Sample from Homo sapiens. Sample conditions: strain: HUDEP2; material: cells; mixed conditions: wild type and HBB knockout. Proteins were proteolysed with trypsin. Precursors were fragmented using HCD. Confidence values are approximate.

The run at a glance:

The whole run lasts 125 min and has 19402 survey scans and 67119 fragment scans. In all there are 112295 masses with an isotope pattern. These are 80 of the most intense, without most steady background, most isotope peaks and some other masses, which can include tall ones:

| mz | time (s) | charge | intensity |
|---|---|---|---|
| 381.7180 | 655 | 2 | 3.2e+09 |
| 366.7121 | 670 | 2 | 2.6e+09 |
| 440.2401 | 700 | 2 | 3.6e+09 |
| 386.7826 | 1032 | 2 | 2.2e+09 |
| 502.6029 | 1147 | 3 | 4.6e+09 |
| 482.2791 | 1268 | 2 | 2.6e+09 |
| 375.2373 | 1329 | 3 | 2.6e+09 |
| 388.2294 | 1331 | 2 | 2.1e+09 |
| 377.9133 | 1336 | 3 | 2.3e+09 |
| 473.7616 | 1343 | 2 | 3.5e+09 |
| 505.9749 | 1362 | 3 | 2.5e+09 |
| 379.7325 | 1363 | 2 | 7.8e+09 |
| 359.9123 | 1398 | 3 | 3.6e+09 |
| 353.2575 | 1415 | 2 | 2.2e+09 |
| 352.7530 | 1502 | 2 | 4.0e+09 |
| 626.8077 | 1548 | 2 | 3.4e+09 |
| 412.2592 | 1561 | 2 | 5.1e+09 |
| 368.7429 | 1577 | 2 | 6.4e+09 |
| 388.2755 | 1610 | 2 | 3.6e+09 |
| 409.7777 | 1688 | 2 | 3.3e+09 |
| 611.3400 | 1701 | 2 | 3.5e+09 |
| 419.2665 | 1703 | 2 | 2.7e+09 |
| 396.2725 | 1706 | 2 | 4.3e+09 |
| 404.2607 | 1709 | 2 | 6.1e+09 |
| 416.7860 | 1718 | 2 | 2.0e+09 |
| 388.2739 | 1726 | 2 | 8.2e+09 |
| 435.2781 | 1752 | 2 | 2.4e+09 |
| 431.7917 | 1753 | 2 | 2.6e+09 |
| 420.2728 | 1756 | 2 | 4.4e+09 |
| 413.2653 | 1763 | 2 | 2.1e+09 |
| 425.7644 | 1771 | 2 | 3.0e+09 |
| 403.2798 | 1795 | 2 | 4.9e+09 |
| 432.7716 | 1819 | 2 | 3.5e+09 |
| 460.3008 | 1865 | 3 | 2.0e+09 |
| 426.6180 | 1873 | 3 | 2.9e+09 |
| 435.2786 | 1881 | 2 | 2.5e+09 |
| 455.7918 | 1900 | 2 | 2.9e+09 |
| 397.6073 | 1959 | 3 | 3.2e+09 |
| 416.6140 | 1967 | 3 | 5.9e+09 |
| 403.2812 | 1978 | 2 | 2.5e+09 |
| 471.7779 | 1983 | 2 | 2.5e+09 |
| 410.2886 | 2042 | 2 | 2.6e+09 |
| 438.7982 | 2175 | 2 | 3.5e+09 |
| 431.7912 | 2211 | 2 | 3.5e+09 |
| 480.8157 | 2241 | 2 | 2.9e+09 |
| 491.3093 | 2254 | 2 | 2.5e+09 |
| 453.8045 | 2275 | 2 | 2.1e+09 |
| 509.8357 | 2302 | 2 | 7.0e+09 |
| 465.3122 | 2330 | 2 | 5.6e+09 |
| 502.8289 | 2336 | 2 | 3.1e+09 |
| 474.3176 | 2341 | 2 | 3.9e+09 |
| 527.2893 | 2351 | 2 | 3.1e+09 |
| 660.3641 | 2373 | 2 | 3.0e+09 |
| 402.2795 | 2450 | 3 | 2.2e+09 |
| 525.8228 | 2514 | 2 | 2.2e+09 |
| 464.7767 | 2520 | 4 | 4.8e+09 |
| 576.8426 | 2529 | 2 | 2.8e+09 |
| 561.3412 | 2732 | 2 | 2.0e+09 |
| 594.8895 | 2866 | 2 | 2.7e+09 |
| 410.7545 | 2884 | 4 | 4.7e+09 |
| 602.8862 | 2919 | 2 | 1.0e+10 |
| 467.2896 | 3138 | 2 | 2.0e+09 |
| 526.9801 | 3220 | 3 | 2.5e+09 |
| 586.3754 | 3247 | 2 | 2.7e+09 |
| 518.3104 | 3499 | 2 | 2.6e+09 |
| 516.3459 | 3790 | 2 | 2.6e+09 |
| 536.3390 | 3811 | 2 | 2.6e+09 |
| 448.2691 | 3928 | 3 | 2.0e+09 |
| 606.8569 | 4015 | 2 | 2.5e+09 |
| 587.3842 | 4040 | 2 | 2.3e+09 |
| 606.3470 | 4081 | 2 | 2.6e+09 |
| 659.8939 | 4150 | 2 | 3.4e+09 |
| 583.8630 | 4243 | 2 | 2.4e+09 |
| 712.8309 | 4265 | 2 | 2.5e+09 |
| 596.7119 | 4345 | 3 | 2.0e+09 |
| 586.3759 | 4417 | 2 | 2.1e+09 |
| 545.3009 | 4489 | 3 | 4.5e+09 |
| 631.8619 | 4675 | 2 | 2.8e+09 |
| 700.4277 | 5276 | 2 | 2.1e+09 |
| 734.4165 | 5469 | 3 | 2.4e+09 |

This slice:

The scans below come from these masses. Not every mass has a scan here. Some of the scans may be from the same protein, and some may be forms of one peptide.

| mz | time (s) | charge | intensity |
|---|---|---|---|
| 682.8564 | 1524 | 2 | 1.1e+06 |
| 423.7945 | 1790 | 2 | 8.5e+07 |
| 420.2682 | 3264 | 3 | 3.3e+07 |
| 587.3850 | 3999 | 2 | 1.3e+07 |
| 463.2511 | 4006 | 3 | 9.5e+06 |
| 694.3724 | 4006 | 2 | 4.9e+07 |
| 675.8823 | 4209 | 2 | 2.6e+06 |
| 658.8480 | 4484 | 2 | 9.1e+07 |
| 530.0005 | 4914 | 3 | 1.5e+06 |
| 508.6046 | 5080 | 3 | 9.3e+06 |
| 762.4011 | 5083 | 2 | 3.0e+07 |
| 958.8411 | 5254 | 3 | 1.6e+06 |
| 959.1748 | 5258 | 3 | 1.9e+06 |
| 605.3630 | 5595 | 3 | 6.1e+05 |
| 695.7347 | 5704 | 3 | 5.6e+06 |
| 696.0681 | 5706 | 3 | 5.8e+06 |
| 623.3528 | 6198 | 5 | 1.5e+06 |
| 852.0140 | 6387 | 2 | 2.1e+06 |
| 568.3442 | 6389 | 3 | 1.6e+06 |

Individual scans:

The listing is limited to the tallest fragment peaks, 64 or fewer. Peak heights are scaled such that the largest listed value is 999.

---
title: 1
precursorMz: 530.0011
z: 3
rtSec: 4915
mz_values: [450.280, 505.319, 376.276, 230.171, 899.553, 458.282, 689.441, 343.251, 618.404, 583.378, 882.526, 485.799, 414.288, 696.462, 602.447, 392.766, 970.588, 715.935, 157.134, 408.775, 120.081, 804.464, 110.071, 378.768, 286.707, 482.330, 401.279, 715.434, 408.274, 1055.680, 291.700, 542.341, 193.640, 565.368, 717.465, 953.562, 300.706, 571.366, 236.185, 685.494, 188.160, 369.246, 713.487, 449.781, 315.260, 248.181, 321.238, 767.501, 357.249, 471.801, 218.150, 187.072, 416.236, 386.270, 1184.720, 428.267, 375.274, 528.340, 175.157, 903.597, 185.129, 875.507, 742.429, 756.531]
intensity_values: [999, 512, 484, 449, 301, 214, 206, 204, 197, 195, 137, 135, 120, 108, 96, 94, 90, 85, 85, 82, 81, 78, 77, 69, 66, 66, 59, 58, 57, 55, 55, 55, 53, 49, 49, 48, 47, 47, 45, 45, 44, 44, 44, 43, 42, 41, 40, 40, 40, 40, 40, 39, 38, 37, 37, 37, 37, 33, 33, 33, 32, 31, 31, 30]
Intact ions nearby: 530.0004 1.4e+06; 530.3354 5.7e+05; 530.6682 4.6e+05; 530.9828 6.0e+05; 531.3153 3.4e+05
Best match: [TMT6plex]-RLTLADALEK[TMT6plex], high, 99%
Source protein: Interferon-related developmental regulator 2 (IFRD2, Q12894)
Fragment assignments: internal LA-CO = 157.13 | internal LA = 185.13 | internal AD = 187.07 | b1++ = 193.64 | cleaved tag = 230.17 | b3-H2O++ = 291.70 | b3++ = 300.71 | b4++ = 357.25 | y1+ = 376.28 | b1+ = 386.27 | b5++ = 392.77 | b6++ = 450.28 | b2-NH3+ = 482.33 | b7++ = 485.80 | y2+ = 505.32 | b8++ = 542.34 | b3-NH3+ = 583.38 | y3+ = 618.40 | a4+ = 685.49 | y4+ = 689.44 | b4-NH3+ = 696.46 | b4+ = 713.49 | b5-NH3+ = 767.50 | y5+ = 804.46 | y6+ = 875.51 | b6-NH3+ = 882.53 | b6+ = 899.55 | b7-NH3+ = 953.56 | b7+ = 970.59 | y9-H2O+ = 1184.72

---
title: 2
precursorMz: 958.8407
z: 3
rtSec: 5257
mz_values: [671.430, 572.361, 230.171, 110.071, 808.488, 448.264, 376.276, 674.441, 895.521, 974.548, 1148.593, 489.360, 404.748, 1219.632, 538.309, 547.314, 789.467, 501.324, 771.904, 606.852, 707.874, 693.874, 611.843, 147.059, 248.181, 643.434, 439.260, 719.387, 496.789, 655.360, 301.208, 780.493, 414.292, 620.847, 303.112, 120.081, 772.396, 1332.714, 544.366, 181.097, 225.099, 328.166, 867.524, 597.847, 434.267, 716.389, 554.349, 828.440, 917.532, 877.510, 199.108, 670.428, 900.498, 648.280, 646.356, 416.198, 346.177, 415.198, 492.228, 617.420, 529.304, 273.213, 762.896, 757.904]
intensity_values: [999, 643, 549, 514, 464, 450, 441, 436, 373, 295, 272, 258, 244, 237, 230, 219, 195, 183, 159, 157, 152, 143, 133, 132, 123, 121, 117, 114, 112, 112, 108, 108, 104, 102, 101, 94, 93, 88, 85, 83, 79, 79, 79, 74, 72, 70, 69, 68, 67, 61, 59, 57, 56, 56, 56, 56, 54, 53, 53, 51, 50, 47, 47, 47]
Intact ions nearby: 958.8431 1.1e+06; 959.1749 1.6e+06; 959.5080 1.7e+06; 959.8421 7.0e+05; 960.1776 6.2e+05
Best match: [+229.1629]-ALSAVHSPTFC[+71.0371]QLAC[+71.0371]GQDGQLK[+229.1629], fairly high, 90%
Source protein: Ribonucleoprotein PTB-binding 1 (RAVER1, Q8IY67)
Fragment assignments: immonium H = 110.07 | immonium F = 120.08 | internal PT-H2O = 181.10 | internal PT = 199.11 | internal HS = 225.10 | cleaved tag = 230.17 | a1+ = 273.21 | b1+ = 301.21 | internal C[+71.0371]Q = 303.11 | internal PTF-H2O = 328.17 | internal PTF = 346.18 | y1+ = 376.28 | b6++ = 404.75 | b2+ = 414.29 | internal C[+71.0371]QL = 416.20 | b7-H2O++ = 439.26 | b7++ = 448.26 | y2+ = 489.36 | b8++ = 496.79 | b3+ = 501.32 | b9-H2O++ = 538.31 | a4+ = 544.37 | b9++ = 547.31 | b4-H2O+ = 554.35 | b4+ = 572.36 | b10-H2O++ = 611.84 | y3+ = 617.42 | b10++ = 620.85 | a5+ = 643.43 | internal PTFC[+71.0371]Q = 648.28 | b5+ = 671.43 | y4+ = 674.44 | b11++ = 707.87 | b12-H2O++ = 762.90 | b12++ = 771.90 | a6+ = 780.49 | y5+ = 789.47 | b6+ = 808.49 | b13++ = 828.44 | a7+ = 867.52 | b7-H2O+ = 877.51 | b7+ = 895.52 | y6-NH3+ = 900.50 | y6+ = 917.53 | y7+ = 974.55 | y8+ = 1148.59 | y9+ = 1219.63 | y10+ = 1332.71

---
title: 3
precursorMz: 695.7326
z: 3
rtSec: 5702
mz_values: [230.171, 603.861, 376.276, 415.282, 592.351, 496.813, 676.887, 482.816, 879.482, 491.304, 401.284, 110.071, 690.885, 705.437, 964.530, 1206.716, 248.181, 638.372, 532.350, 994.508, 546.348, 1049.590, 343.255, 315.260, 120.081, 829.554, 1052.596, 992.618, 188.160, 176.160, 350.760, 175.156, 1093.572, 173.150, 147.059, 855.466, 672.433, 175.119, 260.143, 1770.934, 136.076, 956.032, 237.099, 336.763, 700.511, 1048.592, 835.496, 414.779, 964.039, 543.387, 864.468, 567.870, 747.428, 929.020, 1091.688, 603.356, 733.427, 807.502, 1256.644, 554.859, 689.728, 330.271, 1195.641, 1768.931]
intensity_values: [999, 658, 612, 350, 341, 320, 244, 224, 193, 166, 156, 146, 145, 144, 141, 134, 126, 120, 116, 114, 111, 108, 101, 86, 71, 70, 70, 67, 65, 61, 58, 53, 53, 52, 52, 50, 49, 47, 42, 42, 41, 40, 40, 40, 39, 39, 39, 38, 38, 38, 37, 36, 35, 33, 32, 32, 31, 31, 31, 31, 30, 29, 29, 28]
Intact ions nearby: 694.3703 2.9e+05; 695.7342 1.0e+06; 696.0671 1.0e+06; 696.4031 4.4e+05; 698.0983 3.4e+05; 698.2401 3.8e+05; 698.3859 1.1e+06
Best match: [+229.1629]-LK[+229.1629]EYVDC[+71.0371]LTDK[+229.1629], fairly high, 90%
Source protein: Interferon-related developmental regulator 2 (IFRD2, Q12894)
Fragment assignments: immonium Y = 136.08 | cleaved tag = 230.17 | a1+ = 315.26 | b1+ = 343.26 | b2++ = 350.76 | y1+ = 376.28 | b3++ = 415.28 | y2+ = 491.30 | b4++ = 496.81 | b5++ = 546.35 | y3+ = 592.35 | b6++ = 603.86 | precursor-H2O+++ = 689.73 | b7++ = 690.89 | b2+ = 700.51 | y4+ = 705.44 | b8++ = 747.43 | b3+ = 829.55 | b10++ = 855.47 | y5+ = 879.48 | b4+ = 992.62 | y6+ = 994.51 | b5+ = 1091.69 | y7+ = 1093.57 | b6+ = 1206.72 | y8+ = 1256.64

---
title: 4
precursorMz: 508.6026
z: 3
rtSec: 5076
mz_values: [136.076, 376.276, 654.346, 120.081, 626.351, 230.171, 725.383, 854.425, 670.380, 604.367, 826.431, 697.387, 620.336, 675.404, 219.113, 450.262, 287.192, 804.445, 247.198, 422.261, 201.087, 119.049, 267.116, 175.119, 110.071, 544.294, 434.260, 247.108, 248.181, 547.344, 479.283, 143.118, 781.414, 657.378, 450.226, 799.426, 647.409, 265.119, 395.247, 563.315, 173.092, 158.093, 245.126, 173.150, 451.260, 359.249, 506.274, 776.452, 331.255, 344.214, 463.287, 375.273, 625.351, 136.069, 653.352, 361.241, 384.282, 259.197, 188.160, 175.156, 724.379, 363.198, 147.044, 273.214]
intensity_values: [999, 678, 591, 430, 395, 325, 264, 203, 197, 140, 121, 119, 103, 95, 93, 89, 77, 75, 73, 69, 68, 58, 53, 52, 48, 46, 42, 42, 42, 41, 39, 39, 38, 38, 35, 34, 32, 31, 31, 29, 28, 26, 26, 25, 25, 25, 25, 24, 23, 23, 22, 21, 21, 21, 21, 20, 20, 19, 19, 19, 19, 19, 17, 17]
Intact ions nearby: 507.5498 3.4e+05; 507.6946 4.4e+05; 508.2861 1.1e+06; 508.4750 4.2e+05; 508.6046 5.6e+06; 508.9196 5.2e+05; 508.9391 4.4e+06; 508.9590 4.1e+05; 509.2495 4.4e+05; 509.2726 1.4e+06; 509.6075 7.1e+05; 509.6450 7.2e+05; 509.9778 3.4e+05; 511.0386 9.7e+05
Best match: [TMT6plex]-GYGFAEYMK[TMT6plex], high, 98%
Source protein: Ribonucleoprotein PTB-binding 1 (RAVER1, Q8IY67)
Fragment assignments: immonium F = 120.08 | immonium Y = 136.08 | internal AE-CO = 173.09 | internal AE = 201.09 | internal FA = 219.11 | cleaved tag = 230.17 | a1+ = 259.20 | b1+ = 287.19 | y1-NH3+ = 359.25 | y1+ = 376.28 | a2+ = 422.26 | a3+ = 479.28 | a4+ = 626.35 | y3-NH3+ = 653.35 | b4+ = 654.35 | y3+ = 670.38 | a5+ = 697.39 | b5+ = 725.38 | y4-H2O+ = 781.41 | y4+ = 799.43 | a6+ = 826.43 | b6+ = 854.43

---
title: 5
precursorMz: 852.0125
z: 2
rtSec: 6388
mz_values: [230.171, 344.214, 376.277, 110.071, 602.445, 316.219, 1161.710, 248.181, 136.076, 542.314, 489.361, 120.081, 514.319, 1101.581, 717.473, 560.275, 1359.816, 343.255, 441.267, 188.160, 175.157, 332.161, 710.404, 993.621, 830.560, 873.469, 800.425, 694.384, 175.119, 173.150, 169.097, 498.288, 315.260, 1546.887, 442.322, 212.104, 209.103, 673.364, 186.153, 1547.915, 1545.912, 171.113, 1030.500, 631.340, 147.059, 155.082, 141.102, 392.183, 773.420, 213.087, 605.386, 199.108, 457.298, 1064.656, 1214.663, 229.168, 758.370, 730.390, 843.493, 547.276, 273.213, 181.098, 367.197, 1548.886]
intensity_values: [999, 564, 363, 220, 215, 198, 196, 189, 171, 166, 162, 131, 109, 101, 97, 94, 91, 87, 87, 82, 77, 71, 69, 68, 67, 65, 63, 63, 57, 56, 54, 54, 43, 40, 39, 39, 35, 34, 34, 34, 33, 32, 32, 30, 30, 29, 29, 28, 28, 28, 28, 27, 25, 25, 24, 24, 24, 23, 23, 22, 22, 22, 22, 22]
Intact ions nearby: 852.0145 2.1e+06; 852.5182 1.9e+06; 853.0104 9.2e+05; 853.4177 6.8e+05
Best match: [TMT6plex]-NPTPAYLDLLK[TMT6plex], high, 99%
Source protein: Zinc finger protein 217 (ZNF217, O75362)
Fragment assignments: immonium Y = 136.08 | internal PA-CO = 141.10 | internal PA = 169.10 | internal PT-CO = 171.11 | internal PT-H2O = 181.10 | internal PT = 199.11 | cleaved tag = 230.17 | a1+ = 316.22 | internal PAY = 332.16 | b1+ = 344.21 | internal PTPA = 367.20 | y1+ = 376.28 | internal YLD = 392.18 | b2+ = 441.27 | y2+ = 489.36 | a3+ = 514.32 | b3+ = 542.31 | internal PAYLD = 560.28 | y3+ = 602.45 | b5+ = 710.40 | y4+ = 717.47 | y5+ = 830.56 | precursor-NH3++ = 843.49 | b6+ = 873.47 | y6+ = 993.62 | y7+ = 1064.66 | b8+ = 1101.58 | y8+ = 1161.71 | b9+ = 1214.66 | y10+ = 1359.82

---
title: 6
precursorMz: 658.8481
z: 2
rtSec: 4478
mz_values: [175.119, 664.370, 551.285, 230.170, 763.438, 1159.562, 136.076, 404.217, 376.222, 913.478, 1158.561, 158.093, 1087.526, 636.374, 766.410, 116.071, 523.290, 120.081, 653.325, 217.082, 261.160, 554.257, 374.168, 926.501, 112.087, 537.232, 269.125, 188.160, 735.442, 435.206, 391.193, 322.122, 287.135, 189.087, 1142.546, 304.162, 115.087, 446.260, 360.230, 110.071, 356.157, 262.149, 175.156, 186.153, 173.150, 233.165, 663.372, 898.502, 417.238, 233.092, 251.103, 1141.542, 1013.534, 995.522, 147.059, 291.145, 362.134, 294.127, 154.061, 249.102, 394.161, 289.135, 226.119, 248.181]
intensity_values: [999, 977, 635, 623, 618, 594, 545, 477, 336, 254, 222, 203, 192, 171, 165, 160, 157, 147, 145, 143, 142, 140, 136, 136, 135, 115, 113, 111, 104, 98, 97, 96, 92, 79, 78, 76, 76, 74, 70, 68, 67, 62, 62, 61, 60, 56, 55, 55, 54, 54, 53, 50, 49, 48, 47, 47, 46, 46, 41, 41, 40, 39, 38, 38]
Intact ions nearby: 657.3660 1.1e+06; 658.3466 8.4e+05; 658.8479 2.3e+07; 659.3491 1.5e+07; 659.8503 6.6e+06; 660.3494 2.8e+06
Best match: [+229.1629]-C[+71.0371]FLVYSER, fairly high, 90%
Source protein: Ribonucleoprotein PTB-binding 1 (RAVER1, Q8IY67)
Fragment assignments: immonium R-NH3 = 112.09 | immonium F = 120.08 | immonium Y = 136.08 | y1-NH3+ = 158.09 | y1+ = 175.12 | internal SE-CO = 189.09 | internal SE = 217.08 | cleaved tag = 230.17 | internal YS-H2O = 233.09 | internal FL-CO = 233.17 | internal YS = 251.10 | internal FL = 261.16 | y2-NH3+ = 287.14 | y2+ = 304.16 | internal FLV = 360.23 | y3-NH3+ = 374.17 | a1+ = 376.22 | y3+ = 391.19 | b1+ = 404.22 | a2+ = 523.29 | y4-NH3+ = 537.23 | b2+ = 551.29 | y4+ = 554.26 | a3+ = 636.37 | y5+ = 653.33 | b3+ = 664.37 | a4+ = 735.44 | b4+ = 763.44 | y6+ = 766.41 | a5+ = 898.50 | y7+ = 913.48 | b5+ = 926.50 | b6-H2O+ = 995.52 | b6+ = 1013.53

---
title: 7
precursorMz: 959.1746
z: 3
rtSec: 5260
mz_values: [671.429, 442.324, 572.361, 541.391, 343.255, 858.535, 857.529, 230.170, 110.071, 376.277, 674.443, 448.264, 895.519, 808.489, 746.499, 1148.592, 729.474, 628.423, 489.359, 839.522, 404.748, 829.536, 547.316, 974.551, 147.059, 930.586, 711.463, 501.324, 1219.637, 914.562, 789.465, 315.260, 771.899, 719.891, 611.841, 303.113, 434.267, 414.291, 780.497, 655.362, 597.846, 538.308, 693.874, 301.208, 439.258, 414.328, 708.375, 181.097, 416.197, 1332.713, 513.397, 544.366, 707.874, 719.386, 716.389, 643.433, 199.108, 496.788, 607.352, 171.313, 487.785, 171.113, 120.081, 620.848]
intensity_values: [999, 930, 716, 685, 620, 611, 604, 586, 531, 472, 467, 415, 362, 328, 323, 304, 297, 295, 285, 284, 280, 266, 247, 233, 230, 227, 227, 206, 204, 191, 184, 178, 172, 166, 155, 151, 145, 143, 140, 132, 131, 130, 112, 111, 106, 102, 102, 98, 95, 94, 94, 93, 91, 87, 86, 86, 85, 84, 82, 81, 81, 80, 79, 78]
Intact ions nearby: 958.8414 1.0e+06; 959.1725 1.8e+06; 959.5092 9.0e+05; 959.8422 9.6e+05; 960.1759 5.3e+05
Best match: [+229.1629]-ALSAVHSPTFC[+71.0371]QLAC[+71.0371]GQDGQLK[+229.1629] at M+1, fairly high, 90%
Source protein: Ribonucleoprotein PTB-binding 1 (RAVER1, Q8IY67)
Fragment assignments: immonium H = 110.07 | immonium F = 120.08 | internal AV = 171.11 | internal PT-H2O = 181.10 | internal PT = 199.11 | cleaved tag = 230.17 | b1+ = 301.21 | internal C[+71.0371]Q = 303.11 | y1+ = 376.28 | b6++ = 404.75 | b2+ = 414.29 | internal C[+71.0371]QL = 416.20 | b7-H2O++ = 439.26 | b7++ = 448.26 | y2+ = 489.36 | b8++ = 496.79 | b3+ = 501.32 | b9-H2O++ = 538.31 | a4+ = 544.37 | b9++ = 547.32 | b4+ = 572.36 | b10-H2O++ = 611.84 | b10++ = 620.85 | a5+ = 643.43 | b5+ = 671.43 | y4+ = 674.44 | b11++ = 707.87 | b11++ isotope = 708.38 | b12++ = 771.90 | a6+ = 780.50 | y5+ = 789.47 | b6+ = 808.49 | b7+ = 895.52 | y7+ = 974.55 | y8+ = 1148.59 | y9+ = 1219.64 | y10+ = 1332.71

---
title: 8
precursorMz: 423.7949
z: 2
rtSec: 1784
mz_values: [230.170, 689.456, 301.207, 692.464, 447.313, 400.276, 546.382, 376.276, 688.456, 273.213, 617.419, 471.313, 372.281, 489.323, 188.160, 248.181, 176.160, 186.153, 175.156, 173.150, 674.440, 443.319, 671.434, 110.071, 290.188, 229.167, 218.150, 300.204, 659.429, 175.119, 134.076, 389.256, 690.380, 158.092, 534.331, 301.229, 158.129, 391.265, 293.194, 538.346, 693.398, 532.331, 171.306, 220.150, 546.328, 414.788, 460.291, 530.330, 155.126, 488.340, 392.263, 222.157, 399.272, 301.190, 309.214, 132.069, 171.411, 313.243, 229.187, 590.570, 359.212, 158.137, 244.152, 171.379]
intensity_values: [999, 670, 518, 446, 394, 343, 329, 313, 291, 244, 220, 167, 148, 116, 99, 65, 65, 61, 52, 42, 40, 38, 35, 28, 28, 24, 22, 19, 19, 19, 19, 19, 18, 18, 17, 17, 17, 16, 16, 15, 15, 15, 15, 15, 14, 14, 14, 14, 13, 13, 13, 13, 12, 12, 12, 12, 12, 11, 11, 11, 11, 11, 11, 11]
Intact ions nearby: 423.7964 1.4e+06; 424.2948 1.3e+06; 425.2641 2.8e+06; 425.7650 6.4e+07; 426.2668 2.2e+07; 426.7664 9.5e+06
Best match: unassigned

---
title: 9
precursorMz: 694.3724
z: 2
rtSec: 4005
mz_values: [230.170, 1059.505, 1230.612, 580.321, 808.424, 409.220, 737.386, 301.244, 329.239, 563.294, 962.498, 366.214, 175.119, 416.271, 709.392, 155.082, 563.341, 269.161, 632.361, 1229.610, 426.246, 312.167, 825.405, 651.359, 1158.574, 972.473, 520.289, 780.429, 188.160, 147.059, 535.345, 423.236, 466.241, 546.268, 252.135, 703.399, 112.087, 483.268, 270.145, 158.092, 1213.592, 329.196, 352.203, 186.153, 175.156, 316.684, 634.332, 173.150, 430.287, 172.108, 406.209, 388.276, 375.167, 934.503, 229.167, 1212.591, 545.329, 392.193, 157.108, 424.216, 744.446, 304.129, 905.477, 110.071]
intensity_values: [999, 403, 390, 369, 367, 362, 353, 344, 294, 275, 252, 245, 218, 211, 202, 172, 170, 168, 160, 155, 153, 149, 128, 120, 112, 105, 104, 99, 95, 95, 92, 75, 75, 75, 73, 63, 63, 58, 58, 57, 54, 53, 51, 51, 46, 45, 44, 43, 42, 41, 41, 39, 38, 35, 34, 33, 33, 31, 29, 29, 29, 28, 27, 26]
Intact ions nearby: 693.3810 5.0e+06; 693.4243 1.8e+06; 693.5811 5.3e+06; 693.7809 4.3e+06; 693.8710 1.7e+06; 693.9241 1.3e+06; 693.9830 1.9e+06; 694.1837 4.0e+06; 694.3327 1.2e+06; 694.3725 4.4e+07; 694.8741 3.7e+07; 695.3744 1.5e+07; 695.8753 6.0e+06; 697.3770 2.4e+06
Best match: [+229.1629]-VSFC[+71.0371]APGPPGR, fairly high, 90%
Source protein: Ribonucleoprotein PTB-binding 1 (RAVER1, Q8IY67)
Fragment assignments: immonium R-NH3 = 112.09 | internal PG = 155.08 | y1-H2O+ = 157.11 | y1-NH3+ = 158.09 | y1+ = 175.12 | cleaved tag = 230.17 | internal PGP = 252.14 | a1+ = 301.24 | y3-NH3+ = 312.17 | y3+ = 329.20 | b1+ = 329.24 | a2+ = 388.28 | internal PGPPG = 406.21 | y4-NH3+ = 409.22 | b2+ = 416.27 | y4+ = 426.25 | y5-NH3+ = 466.24 | y5+ = 483.27 | a3+ = 535.35 | b3-H2O+ = 545.33 | y6-NH3+ = 563.29 | b3+ = 563.34 | y6+ = 580.32 | y7-NH3+ = 634.33 | y7+ = 651.36 | a4+ = 709.39 | b4+ = 737.39 | a5+ = 780.43 | b5+ = 808.42 | y8+ = 825.41 | b6+ = 905.48 | a7+ = 934.50 | b7+ = 962.50 | y9+ = 972.47 | y10+ = 1059.51

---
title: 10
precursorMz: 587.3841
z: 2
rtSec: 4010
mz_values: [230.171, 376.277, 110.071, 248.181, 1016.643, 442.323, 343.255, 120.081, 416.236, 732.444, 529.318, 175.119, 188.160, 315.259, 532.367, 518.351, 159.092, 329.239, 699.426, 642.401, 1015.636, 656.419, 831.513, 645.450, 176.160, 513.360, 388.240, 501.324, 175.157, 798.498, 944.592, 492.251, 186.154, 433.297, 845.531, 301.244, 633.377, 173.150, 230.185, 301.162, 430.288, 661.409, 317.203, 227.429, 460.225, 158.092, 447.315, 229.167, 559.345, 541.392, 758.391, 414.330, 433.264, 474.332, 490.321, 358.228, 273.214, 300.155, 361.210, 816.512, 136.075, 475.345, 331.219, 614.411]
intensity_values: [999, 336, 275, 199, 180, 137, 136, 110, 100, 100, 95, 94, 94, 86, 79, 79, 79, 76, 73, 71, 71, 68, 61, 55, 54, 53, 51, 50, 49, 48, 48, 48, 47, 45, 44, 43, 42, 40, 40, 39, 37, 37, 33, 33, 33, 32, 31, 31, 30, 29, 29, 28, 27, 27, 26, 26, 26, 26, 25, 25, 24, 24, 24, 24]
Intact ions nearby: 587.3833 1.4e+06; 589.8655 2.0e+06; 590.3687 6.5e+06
Best match: [TMT6plex]-LVVDAAK[TMT6plex], high, 98%
Source protein: Arf-GAP with coiled-coil, ANK repeat and PH domain-containing protein 2 (ACAP2, Q15057)
Fragment assignments: cleaved tag = 230.17 | a1+ = 315.26 | b1+ = 343.26 | y1+ = 376.28 | a2+ = 414.33 | y2-NH3+ = 430.29 | b2+ = 442.32 | y2+ = 447.32 | y3-NH3+ = 501.32 | y3+ = 518.35 | b3+ = 541.39 | y4+ = 633.38 | b4+ = 656.42 | y5+ = 732.44 | b6+ = 798.50 | y6+ = 831.51

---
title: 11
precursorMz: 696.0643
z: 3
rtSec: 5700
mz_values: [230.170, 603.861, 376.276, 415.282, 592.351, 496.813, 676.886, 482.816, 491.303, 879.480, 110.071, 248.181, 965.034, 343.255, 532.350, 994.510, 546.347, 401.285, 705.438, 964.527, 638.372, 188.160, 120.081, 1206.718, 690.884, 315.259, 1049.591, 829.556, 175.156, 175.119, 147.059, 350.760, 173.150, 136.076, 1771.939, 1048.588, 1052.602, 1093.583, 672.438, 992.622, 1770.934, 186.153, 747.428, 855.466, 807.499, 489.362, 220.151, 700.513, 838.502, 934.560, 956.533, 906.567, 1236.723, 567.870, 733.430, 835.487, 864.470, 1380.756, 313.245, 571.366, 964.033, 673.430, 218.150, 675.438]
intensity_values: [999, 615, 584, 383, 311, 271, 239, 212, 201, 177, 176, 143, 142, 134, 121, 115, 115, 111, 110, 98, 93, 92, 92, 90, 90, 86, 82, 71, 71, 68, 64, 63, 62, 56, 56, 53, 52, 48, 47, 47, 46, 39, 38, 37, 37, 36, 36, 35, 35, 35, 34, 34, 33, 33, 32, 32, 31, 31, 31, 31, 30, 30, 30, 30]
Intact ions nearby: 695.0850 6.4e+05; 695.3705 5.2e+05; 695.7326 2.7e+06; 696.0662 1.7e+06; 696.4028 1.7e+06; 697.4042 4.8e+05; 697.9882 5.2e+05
Best match: [+229.1629]-LK[+229.1629]EYVDC[+71.0371]LTDK[+229.1629] at M+1, fairly high, 90%
Source protein: Interferon-related developmental regulator 2 (IFRD2, Q12894)
Fragment assignments: immonium Y = 136.08 | cleaved tag = 230.17 | a1+ = 315.26 | b1+ = 343.26 | b2++ = 350.76 | y1+ = 376.28 | b3++ = 415.28 | y2+ = 491.30 | b4++ = 496.81 | b5++ = 546.35 | y3+ = 592.35 | b6++ = 603.86 | b7++ = 690.88 | b2+ = 700.51 | y4+ = 705.44 | b8++ = 747.43 | b3+ = 829.56 | b10++ = 855.47 | y5+ = 879.48 | b4+ = 992.62 | y6+ = 994.51 | y7+ = 1093.58 | b6+ = 1206.72 | b7+ = 1380.76

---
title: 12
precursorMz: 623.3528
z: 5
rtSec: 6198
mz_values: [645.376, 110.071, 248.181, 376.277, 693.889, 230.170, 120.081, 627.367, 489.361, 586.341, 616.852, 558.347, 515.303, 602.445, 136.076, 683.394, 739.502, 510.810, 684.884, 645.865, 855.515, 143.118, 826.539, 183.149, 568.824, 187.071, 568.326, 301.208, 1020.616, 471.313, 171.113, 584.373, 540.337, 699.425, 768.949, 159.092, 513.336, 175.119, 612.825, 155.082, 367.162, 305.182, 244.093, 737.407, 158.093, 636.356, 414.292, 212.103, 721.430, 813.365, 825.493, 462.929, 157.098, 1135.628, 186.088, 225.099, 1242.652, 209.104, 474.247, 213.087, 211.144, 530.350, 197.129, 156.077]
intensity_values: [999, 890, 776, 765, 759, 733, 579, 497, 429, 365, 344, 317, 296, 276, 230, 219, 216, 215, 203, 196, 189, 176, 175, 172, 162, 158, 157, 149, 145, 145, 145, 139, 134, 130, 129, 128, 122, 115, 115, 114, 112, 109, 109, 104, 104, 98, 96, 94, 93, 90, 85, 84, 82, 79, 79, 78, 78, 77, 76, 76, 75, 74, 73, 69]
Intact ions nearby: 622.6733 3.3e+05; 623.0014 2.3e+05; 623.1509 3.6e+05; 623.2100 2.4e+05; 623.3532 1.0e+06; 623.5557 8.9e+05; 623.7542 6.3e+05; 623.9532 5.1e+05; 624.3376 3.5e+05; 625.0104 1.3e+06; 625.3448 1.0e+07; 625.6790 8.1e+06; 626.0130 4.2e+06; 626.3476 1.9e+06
Best match: [TMT6plex]-AIGSSPLGSGEGLLGLSPGPN[Deamidated]GHSHLLK[TMT6plex] at M+1, fairly high, 90%
Source protein: Ribonucleoprotein PTB-binding 1 (RAVER1, Q8IY67)
Fragment assignments: immonium H = 110.07 | internal IG-CO = 143.12 | internal PG = 155.08 | internal IG = 171.11 | internal PL-CO = 183.15 | internal GE = 187.07 | internal PL = 211.14 | internal PN[Deamidated] = 213.09 | internal HS = 225.10 | cleaved tag = 230.17 | internal GEG = 244.09 | b1+ = 301.21 | internal PGPN[Deamidated] = 367.16 | y1+ = 376.28 | b2+ = 414.29 | y11+++ = 462.93 | b3+ = 471.31 | y2+ = 489.36 | y7++ = 510.81 | a4+ = 530.35 | b4-H2O+ = 540.34 | b4+ = 558.35 | y8++ = 568.33 | y8++ isotope = 568.82 | y15+++ = 586.34 | y3+ = 602.45 | y9++ = 616.85 | b5-H2O+ = 627.37 | y10-H2O++ = 636.36 | b5+ = 645.38 | y11-H2O++ = 684.88 | y11++ = 693.89 | y12++ = 737.41 | y4+ = 739.50 | y5+ = 826.54 | b7+ = 855.52 | y7+ = 1020.62 | b12+ = 1242.65

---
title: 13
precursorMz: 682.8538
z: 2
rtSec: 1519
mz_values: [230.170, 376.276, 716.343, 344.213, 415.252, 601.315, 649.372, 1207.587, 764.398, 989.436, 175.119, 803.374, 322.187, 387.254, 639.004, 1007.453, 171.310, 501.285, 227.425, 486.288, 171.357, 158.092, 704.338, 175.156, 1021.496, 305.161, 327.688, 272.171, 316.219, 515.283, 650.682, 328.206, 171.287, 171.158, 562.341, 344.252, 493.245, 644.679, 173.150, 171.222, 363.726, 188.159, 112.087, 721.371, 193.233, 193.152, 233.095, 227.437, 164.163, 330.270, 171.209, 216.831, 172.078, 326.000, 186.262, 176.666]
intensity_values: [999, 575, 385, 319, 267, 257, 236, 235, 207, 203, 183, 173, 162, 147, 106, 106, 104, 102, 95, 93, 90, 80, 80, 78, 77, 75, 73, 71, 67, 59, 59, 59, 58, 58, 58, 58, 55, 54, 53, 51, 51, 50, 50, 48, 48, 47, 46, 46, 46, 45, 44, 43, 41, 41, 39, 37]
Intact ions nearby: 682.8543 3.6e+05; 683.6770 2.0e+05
Best match: [TMT6plex]-NAADDSADK[TMT6plex], fairly high, 90%
Source protein: Zinc finger protein 217 (ZNF217, O75362)
Fragment assignments: cleaved tag = 230.17 | a1+ = 316.22 | b1+ = 344.21 | y1+ = 376.28 | a2+ = 387.25 | b2+ = 415.25 | b3+ = 486.29 | y3+ = 562.34 | b4+ = 601.32 | y4+ = 649.37 | b5+ = 716.34 | y5+ = 764.40 | b6+ = 803.37 | b8+ = 989.44 | y8+ = 1021.50

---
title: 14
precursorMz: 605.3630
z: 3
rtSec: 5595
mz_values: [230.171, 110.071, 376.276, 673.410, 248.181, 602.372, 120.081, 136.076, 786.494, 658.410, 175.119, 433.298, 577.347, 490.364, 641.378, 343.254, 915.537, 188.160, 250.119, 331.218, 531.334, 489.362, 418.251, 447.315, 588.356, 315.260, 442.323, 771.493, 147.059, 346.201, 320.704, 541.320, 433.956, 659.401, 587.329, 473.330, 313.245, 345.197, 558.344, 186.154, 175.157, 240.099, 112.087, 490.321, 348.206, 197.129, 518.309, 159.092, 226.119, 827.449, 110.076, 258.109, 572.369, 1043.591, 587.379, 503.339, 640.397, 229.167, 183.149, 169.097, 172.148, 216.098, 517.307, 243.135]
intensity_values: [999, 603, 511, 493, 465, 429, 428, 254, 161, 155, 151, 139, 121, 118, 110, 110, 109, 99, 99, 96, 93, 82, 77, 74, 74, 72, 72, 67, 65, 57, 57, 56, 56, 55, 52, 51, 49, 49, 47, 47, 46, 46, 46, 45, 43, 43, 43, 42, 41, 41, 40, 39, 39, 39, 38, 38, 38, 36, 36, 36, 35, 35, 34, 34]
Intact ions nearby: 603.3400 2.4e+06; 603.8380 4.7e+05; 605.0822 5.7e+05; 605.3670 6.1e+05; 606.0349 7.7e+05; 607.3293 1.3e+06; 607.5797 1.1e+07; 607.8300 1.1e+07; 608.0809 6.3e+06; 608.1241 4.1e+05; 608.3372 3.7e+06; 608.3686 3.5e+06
Best match: [TMT6plex]-TSLAALEQIQT[Dehydrated]AK[TMT6plex], fairly high, 90%
Source protein: GRIP1-associated protein 1 (GRIPAP1, Q4V328)
Fragment assignments: cleaved tag = 230.17 | y4-H2O++ = 320.70 | b1+ = 331.22 | y1+ = 376.28 | b2+ = 418.25 | y2+ = 447.32 | a3+ = 503.34 | b3+ = 531.33 | b4+ = 602.37 | y4-H2O+ = 640.40 | y4-NH3+ = 641.38 | y4+ = 658.41 | b5+ = 673.41 | y5+ = 771.49 | b6+ = 786.49 | b7+ = 915.54 | b8+ = 1043.59

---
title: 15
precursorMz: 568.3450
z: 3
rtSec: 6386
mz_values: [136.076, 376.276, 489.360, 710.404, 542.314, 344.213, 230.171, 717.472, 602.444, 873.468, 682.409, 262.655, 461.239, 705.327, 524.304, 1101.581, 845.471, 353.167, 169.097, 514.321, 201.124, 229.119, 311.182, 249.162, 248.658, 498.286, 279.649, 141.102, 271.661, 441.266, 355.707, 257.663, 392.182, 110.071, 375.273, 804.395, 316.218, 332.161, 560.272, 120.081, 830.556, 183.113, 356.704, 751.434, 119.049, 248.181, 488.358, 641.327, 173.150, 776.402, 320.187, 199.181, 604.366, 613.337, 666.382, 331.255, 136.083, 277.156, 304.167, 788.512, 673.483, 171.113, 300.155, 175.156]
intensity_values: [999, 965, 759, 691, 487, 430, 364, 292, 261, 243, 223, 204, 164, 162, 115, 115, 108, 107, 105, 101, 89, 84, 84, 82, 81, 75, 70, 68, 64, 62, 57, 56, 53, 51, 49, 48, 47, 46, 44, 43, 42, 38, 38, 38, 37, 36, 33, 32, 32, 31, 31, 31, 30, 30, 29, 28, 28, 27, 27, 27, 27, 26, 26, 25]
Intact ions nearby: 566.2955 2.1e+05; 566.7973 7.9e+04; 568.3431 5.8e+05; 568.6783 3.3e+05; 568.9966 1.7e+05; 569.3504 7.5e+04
The same neutral mass as scan 5, in a different charge state and at about the same time. Recurring here: scan 5's b5+, b6+, b8+, y1+, y2+, y3+, y4+ and y5+.
Best match: [TMT6plex]-NPTPAYLDLLK[TMT6plex], high, 99%
Source protein: Zinc finger protein 217 (ZNF217, O75362)
Fragment assignments: immonium Y = 136.08 | internal PA-CO = 141.10 | internal PA = 169.10 | internal LD-CO = 201.12 | internal LD = 229.12 | cleaved tag = 230.17 | internal YL-CO = 249.16 | internal YL = 277.16 | a1+ = 316.22 | internal PAY = 332.16 | b1+ = 344.21 | y1+ = 376.28 | internal YLD = 392.18 | b2+ = 441.27 | y2+ = 489.36 | a3+ = 514.32 | b3-H2O+ = 524.30 | b3+ = 542.31 | internal PAYLD = 560.27 | y3+ = 602.44 | a5+ = 682.41 | b5+ = 710.40 | y4+ = 717.47 | y5+ = 830.56 | a6+ = 845.47 | b6+ = 873.47 | b8+ = 1101.58

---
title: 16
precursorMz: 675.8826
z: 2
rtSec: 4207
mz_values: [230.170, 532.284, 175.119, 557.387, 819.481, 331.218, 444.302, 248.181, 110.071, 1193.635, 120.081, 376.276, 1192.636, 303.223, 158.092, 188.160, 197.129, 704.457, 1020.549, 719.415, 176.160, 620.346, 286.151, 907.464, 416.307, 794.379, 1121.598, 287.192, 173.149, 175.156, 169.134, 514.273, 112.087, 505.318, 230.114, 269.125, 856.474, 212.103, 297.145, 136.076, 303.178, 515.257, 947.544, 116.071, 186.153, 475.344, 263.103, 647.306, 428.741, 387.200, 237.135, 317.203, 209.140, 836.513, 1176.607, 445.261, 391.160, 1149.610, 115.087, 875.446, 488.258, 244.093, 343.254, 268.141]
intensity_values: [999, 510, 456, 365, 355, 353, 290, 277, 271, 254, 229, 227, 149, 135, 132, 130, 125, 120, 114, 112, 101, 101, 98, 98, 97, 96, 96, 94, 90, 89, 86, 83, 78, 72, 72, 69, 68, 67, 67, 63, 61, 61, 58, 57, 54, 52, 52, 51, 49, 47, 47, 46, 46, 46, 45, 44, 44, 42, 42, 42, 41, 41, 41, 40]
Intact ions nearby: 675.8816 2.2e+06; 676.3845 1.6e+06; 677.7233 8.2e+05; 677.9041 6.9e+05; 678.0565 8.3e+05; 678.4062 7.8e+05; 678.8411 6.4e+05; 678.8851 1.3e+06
Best match: [TMT6plex]-TILFDQTQR, high, 99%
Source protein: Arf-GAP with coiled-coil, ANK repeat and PH domain-containing protein 2 (ACAP2, Q15057)
Fragment assignments: immonium R-NH3 = 112.09 | immonium F = 120.08 | y1-NH3+ = 158.09 | y1+ = 175.12 | internal QT-H2O = 212.10 | internal QT = 230.11 | cleaved tag = 230.17 | internal DQ = 244.09 | internal FD = 263.10 | y2-NH3+ = 286.15 | y2+ = 303.18 | a1+ = 303.22 | b1+ = 331.22 | y3-NH3+ = 387.20 | internal FDQ = 391.16 | a2+ = 416.31 | b2+ = 444.30 | y4-H2O+ = 514.27 | y4-NH3+ = 515.26 | y4+ = 532.28 | b3+ = 557.39 | y5+ = 647.31 | b4+ = 704.46 | y6+ = 794.38 | b5+ = 819.48 | y7+ = 907.46 | b6+ = 947.54 | y8+ = 1020.55

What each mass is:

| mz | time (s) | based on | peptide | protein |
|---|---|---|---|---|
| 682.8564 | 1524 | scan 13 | [TMT6plex]-NAADDSADK[TMT6plex] | ZNF217 |
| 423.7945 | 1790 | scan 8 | unassigned | - |
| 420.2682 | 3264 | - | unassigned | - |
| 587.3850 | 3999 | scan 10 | [TMT6plex]-LVVDAAK[TMT6plex] | ACAP2 |
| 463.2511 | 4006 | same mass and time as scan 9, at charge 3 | [+229.1629]-VSFC[+71.0371]APGPPGR | RAVER1 |
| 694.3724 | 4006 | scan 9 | [+229.1629]-VSFC[+71.0371]APGPPGR | RAVER1 |
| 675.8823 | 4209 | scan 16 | [TMT6plex]-TILFDQTQR | ACAP2 |
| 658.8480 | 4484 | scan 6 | [+229.1629]-C[+71.0371]FLVYSER | RAVER1 |
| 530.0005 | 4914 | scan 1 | [TMT6plex]-RLTLADALEK[TMT6plex] | IFRD2 |
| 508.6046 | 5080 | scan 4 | [TMT6plex]-GYGFAEYMK[TMT6plex] | RAVER1 |
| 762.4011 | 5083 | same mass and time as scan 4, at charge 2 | [TMT6plex]-GYGFAEYMK[TMT6plex] | RAVER1 |
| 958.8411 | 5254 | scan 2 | [+229.1629]-ALSAVHSPTFC[+71.0371]QLAC[+71.0371]GQDGQLK[+229.1629] | RAVER1 |
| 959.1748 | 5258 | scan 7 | [+229.1629]-ALSAVHSPTFC[+71.0371]QLAC[+71.0371]GQDGQLK[+229.1629] at M+1 | RAVER1 |
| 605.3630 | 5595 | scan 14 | [TMT6plex]-TSLAALEQIQT[Dehydrated]AK[TMT6plex] | GRIPAP1 |
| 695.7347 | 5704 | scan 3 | [+229.1629]-LK[+229.1629]EYVDC[+71.0371]LTDK[+229.1629] | IFRD2 |
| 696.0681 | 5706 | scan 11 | [+229.1629]-LK[+229.1629]EYVDC[+71.0371]LTDK[+229.1629] at M+1 | IFRD2 |
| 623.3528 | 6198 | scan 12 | [TMT6plex]-AIGSSPLGSGEGLLGLSPGPN[Deamidated]GHSHLLK[TMT6plex] at M+1 | RAVER1 |
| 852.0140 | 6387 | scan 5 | [TMT6plex]-NPTPAYLDLLK[TMT6plex] | ZNF217 |
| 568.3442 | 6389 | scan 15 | [TMT6plex]-NPTPAYLDLLK[TMT6plex] | ZNF217 |

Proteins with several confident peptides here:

- Scans 1, 3 and 11: 2 peptides of Interferon-related developmental regulator 2 (IFRD2, Q12894). These scans cover residues 77-87 and 116-125 of its 442 residues.
- Scans 2, 4, 6, 7, 9 and 12: 5 peptides of Ribonucleoprotein PTB-binding 1 (RAVER1, Q8IY67). These scans cover residues 161-168, 174-182, 241-262, 294-304 and 508-535 of its 606 residues.
- Scans 5, 13 and 15: 2 peptides of Zinc finger protein 217 (ZNF217, O75362). These scans cover residues 605-613 and 617-627 of its 1048 residues.
- Scans 10 and 16: 2 peptides of Arf-GAP with coiled-coil, ANK repeat and PH domain-containing protein 2 (ACAP2, Q15057). These scans cover residues 95-103 and 227-233 of its 778 residues.